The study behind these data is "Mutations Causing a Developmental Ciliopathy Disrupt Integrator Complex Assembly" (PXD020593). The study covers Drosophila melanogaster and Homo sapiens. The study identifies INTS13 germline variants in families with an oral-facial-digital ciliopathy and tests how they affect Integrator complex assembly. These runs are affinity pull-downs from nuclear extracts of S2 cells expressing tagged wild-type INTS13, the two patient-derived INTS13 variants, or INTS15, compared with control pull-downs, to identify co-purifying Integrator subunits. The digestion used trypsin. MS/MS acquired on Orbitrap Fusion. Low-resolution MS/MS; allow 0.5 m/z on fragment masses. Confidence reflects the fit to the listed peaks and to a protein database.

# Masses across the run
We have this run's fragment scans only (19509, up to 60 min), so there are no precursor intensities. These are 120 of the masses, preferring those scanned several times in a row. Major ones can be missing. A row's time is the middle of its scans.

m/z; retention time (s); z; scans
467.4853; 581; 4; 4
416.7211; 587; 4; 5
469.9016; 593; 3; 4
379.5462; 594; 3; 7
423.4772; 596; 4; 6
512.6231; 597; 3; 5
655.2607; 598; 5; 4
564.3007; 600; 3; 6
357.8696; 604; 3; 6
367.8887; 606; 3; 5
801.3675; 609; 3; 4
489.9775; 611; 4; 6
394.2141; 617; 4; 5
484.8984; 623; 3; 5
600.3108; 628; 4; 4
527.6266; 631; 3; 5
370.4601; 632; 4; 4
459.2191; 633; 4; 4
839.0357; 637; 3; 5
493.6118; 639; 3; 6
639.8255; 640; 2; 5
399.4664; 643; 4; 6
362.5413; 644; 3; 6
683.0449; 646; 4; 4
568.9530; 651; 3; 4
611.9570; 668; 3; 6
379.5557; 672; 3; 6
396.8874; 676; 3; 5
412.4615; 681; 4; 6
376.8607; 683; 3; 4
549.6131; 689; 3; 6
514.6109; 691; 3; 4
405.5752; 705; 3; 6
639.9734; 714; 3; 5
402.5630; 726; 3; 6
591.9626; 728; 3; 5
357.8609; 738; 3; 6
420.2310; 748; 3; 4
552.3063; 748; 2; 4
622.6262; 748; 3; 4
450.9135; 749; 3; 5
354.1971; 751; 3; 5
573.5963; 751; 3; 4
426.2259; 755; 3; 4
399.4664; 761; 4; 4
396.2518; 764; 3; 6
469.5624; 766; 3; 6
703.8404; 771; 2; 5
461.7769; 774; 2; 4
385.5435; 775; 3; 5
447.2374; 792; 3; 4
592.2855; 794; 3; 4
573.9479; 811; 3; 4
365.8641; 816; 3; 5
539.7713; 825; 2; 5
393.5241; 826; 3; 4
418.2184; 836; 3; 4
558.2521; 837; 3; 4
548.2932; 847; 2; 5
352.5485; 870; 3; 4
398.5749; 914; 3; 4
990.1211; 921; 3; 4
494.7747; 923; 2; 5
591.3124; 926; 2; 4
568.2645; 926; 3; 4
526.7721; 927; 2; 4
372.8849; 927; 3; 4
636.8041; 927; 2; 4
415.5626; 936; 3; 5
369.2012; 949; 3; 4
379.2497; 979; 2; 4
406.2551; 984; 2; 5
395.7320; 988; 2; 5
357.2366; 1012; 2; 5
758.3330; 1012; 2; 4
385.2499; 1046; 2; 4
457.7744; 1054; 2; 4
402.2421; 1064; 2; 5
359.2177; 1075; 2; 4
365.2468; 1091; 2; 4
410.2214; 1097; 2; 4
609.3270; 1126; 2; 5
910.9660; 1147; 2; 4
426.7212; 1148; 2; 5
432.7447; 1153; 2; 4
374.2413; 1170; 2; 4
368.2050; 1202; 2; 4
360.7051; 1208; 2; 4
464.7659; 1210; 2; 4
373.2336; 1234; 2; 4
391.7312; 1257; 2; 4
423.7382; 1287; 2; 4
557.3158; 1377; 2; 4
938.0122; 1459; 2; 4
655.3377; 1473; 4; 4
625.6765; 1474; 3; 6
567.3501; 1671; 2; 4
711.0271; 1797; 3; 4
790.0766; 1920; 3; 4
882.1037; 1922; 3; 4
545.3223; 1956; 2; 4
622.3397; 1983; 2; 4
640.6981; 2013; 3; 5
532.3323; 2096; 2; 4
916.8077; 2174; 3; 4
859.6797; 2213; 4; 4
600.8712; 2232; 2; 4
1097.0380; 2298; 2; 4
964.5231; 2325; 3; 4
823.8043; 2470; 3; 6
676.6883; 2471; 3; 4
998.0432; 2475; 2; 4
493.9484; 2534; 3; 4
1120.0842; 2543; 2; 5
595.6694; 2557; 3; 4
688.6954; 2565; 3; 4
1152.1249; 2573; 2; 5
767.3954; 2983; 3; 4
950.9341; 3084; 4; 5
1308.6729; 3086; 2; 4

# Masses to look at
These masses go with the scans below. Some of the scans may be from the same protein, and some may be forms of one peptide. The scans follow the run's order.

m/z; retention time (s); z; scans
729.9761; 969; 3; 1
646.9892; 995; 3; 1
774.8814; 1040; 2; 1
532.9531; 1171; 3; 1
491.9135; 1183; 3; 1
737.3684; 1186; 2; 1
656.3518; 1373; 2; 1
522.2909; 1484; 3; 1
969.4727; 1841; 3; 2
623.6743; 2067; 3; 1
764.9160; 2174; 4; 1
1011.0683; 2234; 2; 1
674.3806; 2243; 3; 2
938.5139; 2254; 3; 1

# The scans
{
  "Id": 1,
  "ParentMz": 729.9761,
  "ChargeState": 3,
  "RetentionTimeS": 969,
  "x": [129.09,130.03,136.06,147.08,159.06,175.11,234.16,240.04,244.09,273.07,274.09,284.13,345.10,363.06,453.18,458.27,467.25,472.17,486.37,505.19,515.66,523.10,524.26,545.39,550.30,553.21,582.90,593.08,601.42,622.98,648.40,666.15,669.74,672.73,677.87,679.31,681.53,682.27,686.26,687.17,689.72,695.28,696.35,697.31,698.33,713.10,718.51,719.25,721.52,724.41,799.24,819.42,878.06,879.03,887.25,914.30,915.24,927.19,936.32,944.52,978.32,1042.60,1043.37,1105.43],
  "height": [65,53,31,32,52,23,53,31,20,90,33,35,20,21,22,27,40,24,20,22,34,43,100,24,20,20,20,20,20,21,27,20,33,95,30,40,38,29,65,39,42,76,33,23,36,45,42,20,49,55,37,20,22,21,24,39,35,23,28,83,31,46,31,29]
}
Peak assignments: 147.08 [y1], 234.16 [y2], 363.06 [y3], 523.10 [y4], 686.26 [y5], 799.24 [y6], 914.30 [y7], 1042.60 [y8], 887.25 [y14²⁺], 944.52 [y15²⁺], 545.39 [b4], 682.27 [b5], 467.25 [b7²⁺], 524.26 [b8²⁺], 695.28 [b11²⁺], 978.32 [b15²⁺], 681.53 [b16³⁺], 129.09 [y1-H2O], 345.10 [y3-H2O], 505.19 [y4-H2O], 878.06 [y14-H2O²⁺], 273.07 [a2], 136.06 [immonium Y], 159.06 [immonium W]
Match: NWDEHNHNVQDLYC[Carbamidomethyl]ESK, probability 99%
Source protein: Histone-lysine N-methyltransferase E(z) (E(z), P42124, Drosophila melanogaster)

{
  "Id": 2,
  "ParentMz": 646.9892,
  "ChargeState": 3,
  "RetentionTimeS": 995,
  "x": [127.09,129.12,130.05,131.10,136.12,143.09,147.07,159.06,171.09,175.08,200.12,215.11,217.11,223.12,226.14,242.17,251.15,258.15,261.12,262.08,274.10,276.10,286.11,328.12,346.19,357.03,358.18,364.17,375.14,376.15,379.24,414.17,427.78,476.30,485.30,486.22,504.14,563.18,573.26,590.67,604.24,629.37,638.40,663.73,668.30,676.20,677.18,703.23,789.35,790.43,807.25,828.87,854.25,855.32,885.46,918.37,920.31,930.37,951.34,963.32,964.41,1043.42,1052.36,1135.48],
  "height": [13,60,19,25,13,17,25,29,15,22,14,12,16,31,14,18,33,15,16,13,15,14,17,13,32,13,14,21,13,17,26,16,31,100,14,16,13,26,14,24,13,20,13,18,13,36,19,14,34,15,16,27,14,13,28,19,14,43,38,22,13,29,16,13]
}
Peak assignments: 147.07 [y1], 261.12 [y4²⁺], 379.24 [y6²⁺], 854.25 [y7], 427.78 [y7²⁺], 951.34 [y8], 476.30 [y8²⁺], 663.73 [y11²⁺], 920.31 [y15²⁺], 286.11 [b2], 414.17 [b3], 485.30 [b4], 129.12 [y1-H2O], 258.15 [a2], 136.12 [immonium Y], 159.06 [immonium W]
Match: VWQAKPYDPPHVDC[Carbamidomethyl]VK, probability 99%
Source protein: Histone-lysine N-methyltransferase E(z) (E(z), P42124, Drosophila melanogaster)

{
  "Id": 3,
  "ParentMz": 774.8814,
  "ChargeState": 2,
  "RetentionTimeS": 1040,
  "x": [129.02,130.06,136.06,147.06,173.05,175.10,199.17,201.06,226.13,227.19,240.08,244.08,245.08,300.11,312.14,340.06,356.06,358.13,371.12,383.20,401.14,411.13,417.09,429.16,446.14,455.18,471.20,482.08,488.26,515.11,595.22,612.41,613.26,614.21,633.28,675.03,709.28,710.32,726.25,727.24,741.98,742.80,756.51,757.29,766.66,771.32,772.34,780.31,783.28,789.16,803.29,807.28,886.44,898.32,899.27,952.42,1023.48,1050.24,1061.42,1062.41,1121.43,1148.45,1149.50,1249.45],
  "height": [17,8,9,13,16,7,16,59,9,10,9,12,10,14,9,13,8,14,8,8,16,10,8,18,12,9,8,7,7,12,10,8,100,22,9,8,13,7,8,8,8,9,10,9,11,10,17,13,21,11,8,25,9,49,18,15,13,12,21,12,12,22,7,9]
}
Peak assignments: 147.06 [y1], 429.16 [y4], 613.26 [y6], 726.25 [y7], 783.28 [y8], 898.32 [y9], 1061.42 [y10], 1148.45 [y11], 1249.45 [y12], 675.03 [y13²⁺], 201.06 [b2], 300.11 [b3], 401.14 [b4], 488.26 [b5], 129.02 [y1-H2O], 411.13 [y4-H2O], 595.22 [y6-H2O], 709.28 [y7-NH3], 633.28 [b6-H2O], 173.05 [a2], 383.20 [b4-H2O or y8-H2O²⁺], 136.06 [immonium Y], 614.21 [y6+i], 710.32 [y7-NH3+i], 899.27 [y9+i], 1062.41 [y10+i]
Match: AEVTSYN[Deamidated]GIPSGPQK, probability 90%; else AEVTSYN[Deamidated]GIPSGQPK, probability 5%
The peaks leave doubt about the order of one residue pair.
Source protein: Histone-lysine N-methyltransferase E(z) (E(z), P42124, Drosophila melanogaster)

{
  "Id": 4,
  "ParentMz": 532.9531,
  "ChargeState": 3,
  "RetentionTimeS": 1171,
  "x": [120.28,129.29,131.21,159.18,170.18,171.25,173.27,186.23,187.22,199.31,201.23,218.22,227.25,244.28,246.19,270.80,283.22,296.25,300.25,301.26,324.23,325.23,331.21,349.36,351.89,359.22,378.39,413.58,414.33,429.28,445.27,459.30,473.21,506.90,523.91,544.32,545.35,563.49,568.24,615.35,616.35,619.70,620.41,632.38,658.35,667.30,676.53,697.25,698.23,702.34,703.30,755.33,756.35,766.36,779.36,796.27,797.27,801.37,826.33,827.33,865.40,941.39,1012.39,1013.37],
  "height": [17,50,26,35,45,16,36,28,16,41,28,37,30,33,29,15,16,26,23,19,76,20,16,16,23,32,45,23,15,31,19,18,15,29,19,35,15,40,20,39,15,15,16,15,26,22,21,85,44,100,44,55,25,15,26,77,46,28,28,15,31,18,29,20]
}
Peak assignments: 658.35 [y5], 755.33 [y6], 378.39 [y6²⁺], 826.33 [y7], 941.39 [y8], 1012.39 [y9], 506.90 [y9²⁺], 563.49 [y10²⁺], 619.70 [y11²⁺], 676.53 [y12²⁺], 246.19 [b2], 359.22 [b3], 568.24 [b5-NH3], 218.22 [a2], 331.21 [a3], 413.58 [y7²⁺ or y11³⁺], 756.35 [y6+i], 827.33 [y7+i], 1013.37 [y9+i]
Match: NMLIIADAPPEKER, probability 99%
Source protein: Ctr9, isoform A (Ctr9, Q7K0X3, Drosophila melanogaster)

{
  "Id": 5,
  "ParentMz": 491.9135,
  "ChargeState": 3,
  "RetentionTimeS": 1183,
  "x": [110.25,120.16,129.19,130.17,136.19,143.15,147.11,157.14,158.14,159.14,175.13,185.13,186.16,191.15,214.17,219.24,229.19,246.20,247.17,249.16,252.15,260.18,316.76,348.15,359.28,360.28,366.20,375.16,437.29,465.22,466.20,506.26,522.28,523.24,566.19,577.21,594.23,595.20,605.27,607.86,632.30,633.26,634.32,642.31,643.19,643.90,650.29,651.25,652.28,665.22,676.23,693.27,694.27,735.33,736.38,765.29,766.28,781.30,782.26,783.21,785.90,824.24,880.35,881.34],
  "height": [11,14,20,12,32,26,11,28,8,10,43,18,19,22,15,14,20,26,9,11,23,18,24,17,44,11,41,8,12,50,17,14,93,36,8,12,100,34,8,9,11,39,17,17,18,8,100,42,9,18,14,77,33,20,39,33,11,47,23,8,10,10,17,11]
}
Peak assignments: 175.13 [y1], 246.20 [y2], 359.28 [y3], 522.28 [y4], 781.30 [y6], 252.15 [b2], 366.20 [b3], 465.22 [b4], 594.23 [b5], 693.27 [b6], 157.14 [y1-H2O], 632.30 [y5-H2O], 348.15 [b3-H2O], 577.21 [b5-NH3], 650.29 [y5 or b11²⁺], 136.19 [immonium Y], 360.28 [y3+i], 466.20 [b4+i], 523.24 [y4+i], 595.20 [b5+i], 694.27 [b6+i], 782.26 [y6+i]
Match: HNNVEVMQYLAR, probability 99%
Source protein: Ctr9, isoform A (Ctr9, Q7K0X3, Drosophila melanogaster)

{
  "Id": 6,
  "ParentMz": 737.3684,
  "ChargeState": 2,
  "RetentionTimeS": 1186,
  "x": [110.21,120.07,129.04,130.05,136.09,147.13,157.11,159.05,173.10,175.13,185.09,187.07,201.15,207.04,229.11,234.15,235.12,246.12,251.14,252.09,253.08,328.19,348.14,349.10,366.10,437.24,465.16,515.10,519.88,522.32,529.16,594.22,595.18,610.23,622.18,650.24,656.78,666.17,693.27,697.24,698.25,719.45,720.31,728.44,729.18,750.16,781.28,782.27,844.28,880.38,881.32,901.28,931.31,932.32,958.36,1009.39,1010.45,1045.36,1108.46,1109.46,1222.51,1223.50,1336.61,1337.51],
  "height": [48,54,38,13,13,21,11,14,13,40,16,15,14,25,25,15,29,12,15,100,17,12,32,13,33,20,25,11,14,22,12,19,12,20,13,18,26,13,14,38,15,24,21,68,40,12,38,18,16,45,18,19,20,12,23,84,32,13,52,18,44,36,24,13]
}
The same neutral mass as scan 5, at another charge and at about the same time. Shared peaks include that scan's b3, b4, b5, b6, y1, y2, y4 and y6.
Peak assignments: 175.13 [y1], 246.12 [y2], 522.32 [y4], 650.24 [y5], 781.28 [y6], 880.38 [y7], 1009.39 [y8], 1108.46 [y9], 1222.51 [y10], 1336.61 [y11], 252.09 [b2], 366.10 [b3], 465.16 [b4], 594.22 [b5], 693.27 [b6], 157.11 [y1-H2O], 229.11 [y2-NH3], 234.15 [b2-H2O], 235.12 [b2-NH3], 348.14 [b3-H2O], 437.24 [a4], 728.44 [parent-H2O²⁺], 729.18 [parent-NH3²⁺], 136.09 [immonium Y], 782.27 [y6+i], 881.32 [y7+i], 1010.45 [y8+i], 1109.46 [y9+i], 1223.50 [y10+i], 1337.51 [y11+i]
Match: HNNVEVMQYLAR, probability 99%
Source protein: Ctr9, isoform A (Ctr9, Q7K0X3, Drosophila melanogaster)

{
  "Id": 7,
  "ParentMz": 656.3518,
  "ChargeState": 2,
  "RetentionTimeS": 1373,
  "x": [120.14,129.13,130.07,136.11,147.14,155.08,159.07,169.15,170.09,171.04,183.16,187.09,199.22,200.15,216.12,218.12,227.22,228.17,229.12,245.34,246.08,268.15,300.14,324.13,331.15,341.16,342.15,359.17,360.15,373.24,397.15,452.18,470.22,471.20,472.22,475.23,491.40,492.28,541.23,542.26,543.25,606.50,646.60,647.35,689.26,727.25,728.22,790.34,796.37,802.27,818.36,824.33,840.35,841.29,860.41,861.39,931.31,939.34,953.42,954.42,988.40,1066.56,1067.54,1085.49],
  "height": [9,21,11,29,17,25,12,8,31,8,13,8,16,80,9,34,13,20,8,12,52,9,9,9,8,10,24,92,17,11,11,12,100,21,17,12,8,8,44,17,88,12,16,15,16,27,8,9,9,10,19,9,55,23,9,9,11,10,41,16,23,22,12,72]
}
Against scan 4, this peptide measures about 285.15 Da lighter. Recurring here: that scan's b2 and b3. Moved by the same mass: that scan's y5 to 373.24 (y3 here), y6 to 470.22 (y4 here), y7 to 541.23 (y5 here), y9 to 727.25 (y7 here).
Peak assignments: 147.14 [y1], 373.24 [y3], 470.22 [y4], 541.23 [y5], 727.25 [y7], 840.35 [y8], 953.42 [y9], 1066.56 [y10], 246.08 [b2], 359.17 [b3], 472.22 [b4], 939.34 [b9], 129.13 [y1-H2O], 452.18 [y4-H2O], 341.16 [b3-H2O], 342.15 [b3-NH3], 824.33 [b8-H2O], 218.12 [a2], 331.15 [a3], 647.35 [parent-H2O²⁺], 360.15 [b3+i], 471.20 [y4+i], 542.26 [y5+i], 728.22 [y7+i], 841.29 [y8+i], 954.42 [y9+i], 1067.54 [y10+i]
Match: NMLIIADAPPEK, probability 99%
Source protein: Ctr9, isoform A (Ctr9, Q7K0X3, Drosophila melanogaster)

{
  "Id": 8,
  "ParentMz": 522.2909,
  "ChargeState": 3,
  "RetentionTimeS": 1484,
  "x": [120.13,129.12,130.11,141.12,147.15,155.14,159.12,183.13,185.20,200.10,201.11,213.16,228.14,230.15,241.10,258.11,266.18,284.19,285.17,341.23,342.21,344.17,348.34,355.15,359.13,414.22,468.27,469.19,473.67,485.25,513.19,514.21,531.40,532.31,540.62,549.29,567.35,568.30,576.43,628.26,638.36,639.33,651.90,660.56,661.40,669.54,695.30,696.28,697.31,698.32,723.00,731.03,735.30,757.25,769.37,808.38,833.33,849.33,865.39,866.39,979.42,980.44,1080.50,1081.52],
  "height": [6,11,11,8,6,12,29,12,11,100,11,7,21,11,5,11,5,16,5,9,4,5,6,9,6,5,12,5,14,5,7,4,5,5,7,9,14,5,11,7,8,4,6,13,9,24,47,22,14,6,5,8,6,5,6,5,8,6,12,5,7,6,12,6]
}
Peak assignments: 147.15 [y1], 284.19 [y2], 355.15 [y3], 468.27 [y4], 567.35 [y5], 638.36 [y6], 695.30 [y7], 348.34 [y7²⁺], 808.38 [y8], 865.39 [y9], 979.42 [y10], 1080.50 [y11], 576.43 [y12²⁺], 669.54 [y13²⁺], 228.14 [b2], 414.22 [b3], 485.25 [b4], 757.25 [b7], 129.12 [y1-H2O], 130.11 [y1-NH3], 266.18 [y2-H2O], 660.56 [y13-H2O²⁺], 200.10 [a2], 549.29 [b11²⁺ or y5-H2O], 159.12 [immonium W], 469.19 [y4+i], 639.33 [y6+i], 696.28 [y7+i], 866.39 [y9+i], 1081.52 [y11+i]
Match: NIWATNGIGAVLAHK, probability 99%
Source protein: Ctr9, isoform A (Ctr9, Q7K0X3, Drosophila melanogaster)

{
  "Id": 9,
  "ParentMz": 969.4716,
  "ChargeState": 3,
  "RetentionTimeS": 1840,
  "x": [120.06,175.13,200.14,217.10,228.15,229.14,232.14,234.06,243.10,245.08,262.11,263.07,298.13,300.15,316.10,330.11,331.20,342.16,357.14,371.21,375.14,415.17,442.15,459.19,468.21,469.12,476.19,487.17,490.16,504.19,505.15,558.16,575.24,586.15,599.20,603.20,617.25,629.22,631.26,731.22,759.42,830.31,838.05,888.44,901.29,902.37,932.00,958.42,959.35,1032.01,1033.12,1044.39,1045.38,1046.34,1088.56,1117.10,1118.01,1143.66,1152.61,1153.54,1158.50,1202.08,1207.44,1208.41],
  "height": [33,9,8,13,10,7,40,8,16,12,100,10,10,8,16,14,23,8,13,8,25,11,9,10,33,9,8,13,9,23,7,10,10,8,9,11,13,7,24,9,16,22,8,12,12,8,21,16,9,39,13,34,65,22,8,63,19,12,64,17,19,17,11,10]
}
Peak assignments: 175.13 [y1], 232.14 [y2], 331.20 [y3], 468.21 [y4], 631.26 [y5], 316.10 [y5²⁺], 759.42 [y6], 830.31 [y7], 958.42 [y8], 1045.38 [y9], 1158.50 [y10], 838.05 [y14²⁺], 888.44 [y15²⁺], 932.00 [y16²⁺], 1032.01 [y18²⁺], 1088.56 [y19²⁺], 1117.10 [y20²⁺], 1152.61 [y21²⁺], 1202.08 [y22²⁺], 262.11 [b2], 375.14 [b3], 504.19 [b4], 603.20 [b5], 731.22 [b7], 1044.39 [b10], 1143.66 [y21-H2O²⁺], 245.08 [b2-NH3], 357.14 [b3-H2O], 586.15 [b5-NH3], 234.06 [a2], 476.19 [a4], 575.24 [a5], 487.17 [b4-NH3 or b9²⁺], 120.06 [immonium F], 469.12 [y4+i], 505.15 [b4+i], 959.35 [y8+i], 1046.34 [y9+i]
Match: FNIEVAGIEASTC[Carbamidomethyl]QDLLSQAQYHVGR, probability 99%
Source protein: Ctr9, isoform A (Ctr9, Q7K0X3, Drosophila melanogaster)

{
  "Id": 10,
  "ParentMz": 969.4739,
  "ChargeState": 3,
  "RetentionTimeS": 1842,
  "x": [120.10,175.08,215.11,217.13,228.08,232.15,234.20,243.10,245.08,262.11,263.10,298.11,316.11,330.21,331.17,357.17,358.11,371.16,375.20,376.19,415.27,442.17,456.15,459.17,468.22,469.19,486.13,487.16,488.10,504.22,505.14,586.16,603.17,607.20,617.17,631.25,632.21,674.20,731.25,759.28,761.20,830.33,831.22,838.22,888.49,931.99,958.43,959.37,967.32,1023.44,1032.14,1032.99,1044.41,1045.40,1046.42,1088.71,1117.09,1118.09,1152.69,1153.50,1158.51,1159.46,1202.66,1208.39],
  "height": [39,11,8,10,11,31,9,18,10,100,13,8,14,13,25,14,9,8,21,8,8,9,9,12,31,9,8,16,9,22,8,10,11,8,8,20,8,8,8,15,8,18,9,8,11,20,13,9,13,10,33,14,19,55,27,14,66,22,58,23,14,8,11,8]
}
Same precursor as scan 9 and at about the same time. Shared peaks include that scan's y8, y9, y10, y15²⁺, y18²⁺, y19²⁺, y20²⁺ and y21²⁺.
Peak assignments: 175.08 [y1], 232.15 [y2], 331.17 [y3], 468.22 [y4], 631.25 [y5], 316.11 [y5²⁺], 759.28 [y6], 830.33 [y7], 958.43 [y8], 1045.40 [y9], 1158.51 [y10], 888.49 [y15²⁺], 967.32 [y17²⁺], 1032.14 [y18²⁺], 1088.71 [y19²⁺], 1117.09 [y20²⁺], 1152.69 [y21²⁺], 262.11 [b2], 375.20 [b3], 504.22 [b4], 603.17 [b5], 674.20 [b6], 731.25 [b7], 1044.41 [b10], 215.11 [y2-NH3], 245.08 [b2-NH3], 357.17 [b3-H2O], 486.13 [b4-H2O], 487.16 [b4-NH3 or b9²⁺], 120.10 [immonium F], 469.19 [y4+i], 505.14 [b4+i], 632.21 [y5+i], 831.22 [y7+i], 959.37 [y8+i], 1046.42 [y9+i], 1159.46 [y10+i]
Match: FNIEVAGIEASTC[Carbamidomethyl]QDLLSQAQYHVGR, probability 99%
Source protein: Ctr9, isoform A (Ctr9, Q7K0X3, Drosophila melanogaster)

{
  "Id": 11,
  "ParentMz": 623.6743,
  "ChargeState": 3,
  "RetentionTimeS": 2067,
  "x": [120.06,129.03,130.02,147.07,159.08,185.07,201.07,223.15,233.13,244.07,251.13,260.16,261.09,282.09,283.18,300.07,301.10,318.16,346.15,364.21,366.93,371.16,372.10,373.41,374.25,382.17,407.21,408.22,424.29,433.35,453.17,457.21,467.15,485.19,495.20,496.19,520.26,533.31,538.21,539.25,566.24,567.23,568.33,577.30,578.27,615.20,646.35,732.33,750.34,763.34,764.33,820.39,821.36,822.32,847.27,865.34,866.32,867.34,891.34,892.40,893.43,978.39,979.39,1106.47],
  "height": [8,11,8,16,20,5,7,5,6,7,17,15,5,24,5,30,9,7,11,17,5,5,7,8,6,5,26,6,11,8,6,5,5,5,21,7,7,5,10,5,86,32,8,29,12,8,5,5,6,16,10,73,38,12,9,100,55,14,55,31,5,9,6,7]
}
Peak assignments: 147.07 [y1], 260.16 [y2], 407.21 [y3], 520.26 [y4], 577.30 [y5], 763.34 [y6], 382.17 [y6²⁺], 820.39 [y7], 891.34 [y8], 251.13 [b2], 364.21 [b3], 495.20 [b4], 566.24 [b5], 750.34 [b7], 865.34 [b8], 433.35 [b8²⁺], 978.39 [b9], 1106.47 [b11], 129.03 [y1-H2O], 233.13 [b2-H2O], 346.15 [b3-H2O], 847.27 [b8-H2O], 424.29 [b8-H2O²⁺], 223.15 [a2], 538.21 [a5], 120.06 [immonium F], 159.08 [immonium W], 408.22 [y3+i], 496.19 [b4+i], 567.23 [b5+i], 578.27 [y5+i], 764.33 [y6+i], 821.36 [y7+i], 866.32 [b8+i], 892.40 [y8+i], 979.39 [b9+i]
Match: HLLMAPSDIAGWGIFLK, probability 99%
Source protein: Histone-lysine N-methyltransferase E(z) (E(z), P42124, Drosophila melanogaster)

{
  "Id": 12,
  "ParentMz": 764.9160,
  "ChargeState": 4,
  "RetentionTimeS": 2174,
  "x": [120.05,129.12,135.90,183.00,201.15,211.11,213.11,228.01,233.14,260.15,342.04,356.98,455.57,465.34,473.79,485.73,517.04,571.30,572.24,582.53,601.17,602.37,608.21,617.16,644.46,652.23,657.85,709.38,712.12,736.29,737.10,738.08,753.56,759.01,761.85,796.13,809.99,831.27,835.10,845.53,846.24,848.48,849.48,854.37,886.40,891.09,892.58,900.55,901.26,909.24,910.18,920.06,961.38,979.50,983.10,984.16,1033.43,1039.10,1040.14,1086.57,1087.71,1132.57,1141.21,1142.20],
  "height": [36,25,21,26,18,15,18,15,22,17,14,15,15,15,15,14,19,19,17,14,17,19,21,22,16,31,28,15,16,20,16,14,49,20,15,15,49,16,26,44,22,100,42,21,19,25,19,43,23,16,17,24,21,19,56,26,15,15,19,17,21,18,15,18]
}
Peak assignments: 260.15 [y2], 1086.57 [y10], 753.56 [y14²⁺], 809.99 [y15²⁺], 845.53 [y16²⁺], 983.10 [y18²⁺], 979.50 [b9], 129.12 [y1-H2O], 571.30 [y5-NH3], 848.48 [b8-H2O], 120.05 [immonium F], 849.48 [b8-H2O+i]
Match: DKLPFPAPIIFQAISANFPDKGTAQELK, probability 99%
Source protein: Histone-lysine N-methyltransferase E(z) (E(z), P42124, Drosophila melanogaster)

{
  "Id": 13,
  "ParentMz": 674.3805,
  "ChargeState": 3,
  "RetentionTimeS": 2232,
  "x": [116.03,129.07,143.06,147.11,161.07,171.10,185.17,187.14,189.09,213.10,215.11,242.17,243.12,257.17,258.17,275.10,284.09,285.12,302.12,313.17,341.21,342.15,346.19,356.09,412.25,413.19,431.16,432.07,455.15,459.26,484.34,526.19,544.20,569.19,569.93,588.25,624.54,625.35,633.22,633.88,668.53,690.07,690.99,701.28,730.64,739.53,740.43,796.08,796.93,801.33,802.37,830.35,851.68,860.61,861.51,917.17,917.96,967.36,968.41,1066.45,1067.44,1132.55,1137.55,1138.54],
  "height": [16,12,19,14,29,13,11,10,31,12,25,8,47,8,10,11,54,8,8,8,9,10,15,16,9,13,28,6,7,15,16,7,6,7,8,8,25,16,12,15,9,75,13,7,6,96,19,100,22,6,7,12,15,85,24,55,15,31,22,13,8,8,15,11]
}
Peak assignments: 147.11 [y1], 275.10 [y2], 346.19 [y3], 459.26 [y4], 588.25 [y5], 701.28 [y6], 830.35 [y7], 484.34 [y8²⁺], 1066.45 [y9], 1137.55 [y10], 569.19 [y10²⁺], 633.22 [y11²⁺], 690.07 [y12²⁺], 739.53 [y13²⁺], 796.08 [y14²⁺], 860.61 [y15²⁺], 917.17 [y16²⁺], 189.09 [b2], 302.12 [b3], 431.16 [b4], 544.20 [b5], 129.07 [y1-H2O], 257.17 [y2-H2O], 258.17 [y2-NH3], 171.10 [b2-H2O], 284.09 [b3-H2O], 413.19 [b4-H2O], 526.19 [b5-H2O], 161.07 [a2], 967.36 [y8 or y17²⁺], 668.53 [parent-H2O³⁺], 432.07 [b4+i], 1067.44 [y9+i], 1138.54 [y10+i]
Match: STLEIVLQAVHELELAQK, probability 99%
Source protein: Ctr9, isoform A (Ctr9, Q7K0X3, Drosophila melanogaster)

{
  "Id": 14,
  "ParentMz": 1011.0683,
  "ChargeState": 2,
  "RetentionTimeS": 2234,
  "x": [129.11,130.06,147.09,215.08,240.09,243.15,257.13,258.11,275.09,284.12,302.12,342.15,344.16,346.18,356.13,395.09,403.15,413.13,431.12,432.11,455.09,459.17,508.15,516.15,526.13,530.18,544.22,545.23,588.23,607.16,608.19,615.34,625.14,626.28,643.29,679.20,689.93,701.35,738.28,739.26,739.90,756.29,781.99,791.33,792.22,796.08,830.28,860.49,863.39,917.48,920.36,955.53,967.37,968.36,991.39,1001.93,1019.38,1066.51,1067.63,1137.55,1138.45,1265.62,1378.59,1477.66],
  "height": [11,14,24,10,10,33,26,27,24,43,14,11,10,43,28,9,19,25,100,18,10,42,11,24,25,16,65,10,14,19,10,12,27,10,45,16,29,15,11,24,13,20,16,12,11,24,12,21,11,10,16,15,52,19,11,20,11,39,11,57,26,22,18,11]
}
The same neutral mass as scan 13, at another charge and at about the same time. Recurring here: that scan's y5, y6, y7, y9, y10, y12²⁺, y14²⁺ and y15²⁺.
Peak assignments: 147.09 [y1], 275.09 [y2], 346.18 [y3], 459.17 [y4], 588.23 [y5], 701.35 [y6], 830.28 [y7], 967.37 [y8], 1066.51 [y9], 1137.55 [y10], 1265.62 [y11], 1378.59 [y12], 689.93 [y12²⁺], 1477.66 [y13], 796.08 [y14²⁺], 860.49 [y15²⁺], 302.12 [b3], 431.12 [b4], 544.22 [b5], 643.29 [b6], 756.29 [b7], 955.53 [b9], 781.99 [b14²⁺], 130.06 [y1-NH3], 257.13 [y2-H2O], 258.11 [y2-NH3], 284.12 [b3-H2O], 413.13 [b4-H2O], 526.13 [b5-H2O], 738.28 [b7-H2O], 403.15 [a4], 516.15 [a5], 615.34 [a6], 1001.93 [parent-H2O²⁺], 432.11 [b4+i], 545.23 [b5+i], 968.36 [y8+i], 1067.63 [y9+i], 1138.45 [y10+i]
Match: STLEIVLQAVHELELAQK, probability 99%
Source protein: Ctr9, isoform A (Ctr9, Q7K0X3, Drosophila melanogaster)

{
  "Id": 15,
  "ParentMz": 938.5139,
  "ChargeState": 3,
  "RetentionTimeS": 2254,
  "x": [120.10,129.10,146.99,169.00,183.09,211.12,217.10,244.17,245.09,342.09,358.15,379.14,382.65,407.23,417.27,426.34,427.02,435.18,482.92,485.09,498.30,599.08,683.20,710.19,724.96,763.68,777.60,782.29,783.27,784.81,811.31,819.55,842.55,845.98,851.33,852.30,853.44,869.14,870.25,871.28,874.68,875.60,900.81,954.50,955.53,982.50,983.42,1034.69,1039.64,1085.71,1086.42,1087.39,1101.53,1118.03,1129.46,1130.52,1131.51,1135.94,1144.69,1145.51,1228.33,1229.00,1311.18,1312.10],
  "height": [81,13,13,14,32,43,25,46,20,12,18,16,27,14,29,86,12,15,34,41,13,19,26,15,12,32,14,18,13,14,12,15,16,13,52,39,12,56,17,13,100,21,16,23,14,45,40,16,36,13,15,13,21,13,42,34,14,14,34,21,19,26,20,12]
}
Peak assignments: 146.99 [y1], 874.68 [y8], 1086.42 [y10], 710.19 [y13²⁺], 1039.64 [y19²⁺], 1144.69 [y21²⁺], 763.68 [y21³⁺], 1229.00 [y23²⁺], 819.55 [y23³⁺], 211.12 [b2], 358.15 [b3], 1034.69 [b19²⁺], 129.10 [y1-H2O], 183.09 [a2], 498.30 [a5], 120.10 [immonium F], 875.60 [y8+i], 1087.39 [y10+i]
Match: LPFPAPIIFQAISANFPDKGTAQELK, probability 90%
Source protein: Histone-lysine N-methyltransferase E(z) (E(z), P42124, Drosophila melanogaster)

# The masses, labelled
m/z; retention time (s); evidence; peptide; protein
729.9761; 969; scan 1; NWDEHNHNVQDLYC[Carbamidomethyl]ESK; E(z)
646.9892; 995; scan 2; VWQAKPYDPPHVDC[Carbamidomethyl]VK; E(z)
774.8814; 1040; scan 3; AEVTSYN[Deamidated]GIPSGPQK; E(z)
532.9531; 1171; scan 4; NMLIIADAPPEKER; Ctr9
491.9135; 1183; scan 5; HNNVEVMQYLAR; Ctr9
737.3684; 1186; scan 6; HNNVEVMQYLAR; Ctr9
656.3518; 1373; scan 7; NMLIIADAPPEK; Ctr9
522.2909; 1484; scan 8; NIWATNGIGAVLAHK; Ctr9
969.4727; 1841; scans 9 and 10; FNIEVAGIEASTC[Carbamidomethyl]QDLLSQAQYHVGR; Ctr9
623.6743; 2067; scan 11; HLLMAPSDIAGWGIFLK; E(z)
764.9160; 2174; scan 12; DKLPFPAPIIFQAISANFPDKGTAQELK; E(z)
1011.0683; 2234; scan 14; STLEIVLQAVHELELAQK; Ctr9
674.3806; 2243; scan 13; STLEIVLQAVHELELAQK; Ctr9
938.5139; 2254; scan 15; LPFPAPIIFQAISANFPDKGTAQELK; E(z)

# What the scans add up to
- Scans 1, 2, 3, 11, 12 and 15: 6 peptides of Histone-lysine N-methyltransferase E(z) (E(z), P42124, Drosophila melanogaster). These scans cover residues 40-72, 74-88, 256-283 and 627-643 of its 760 residues.
- Scans 4, 5, 6, 7, 8, 9, 10, 13 and 14: 6 peptides of Ctr9, isoform A (Ctr9, Q7K0X3, Drosophila melanogaster). These scans cover residues 646-660, 714-725, 774-791, 805-830 and 887-900 of its 1150 residues.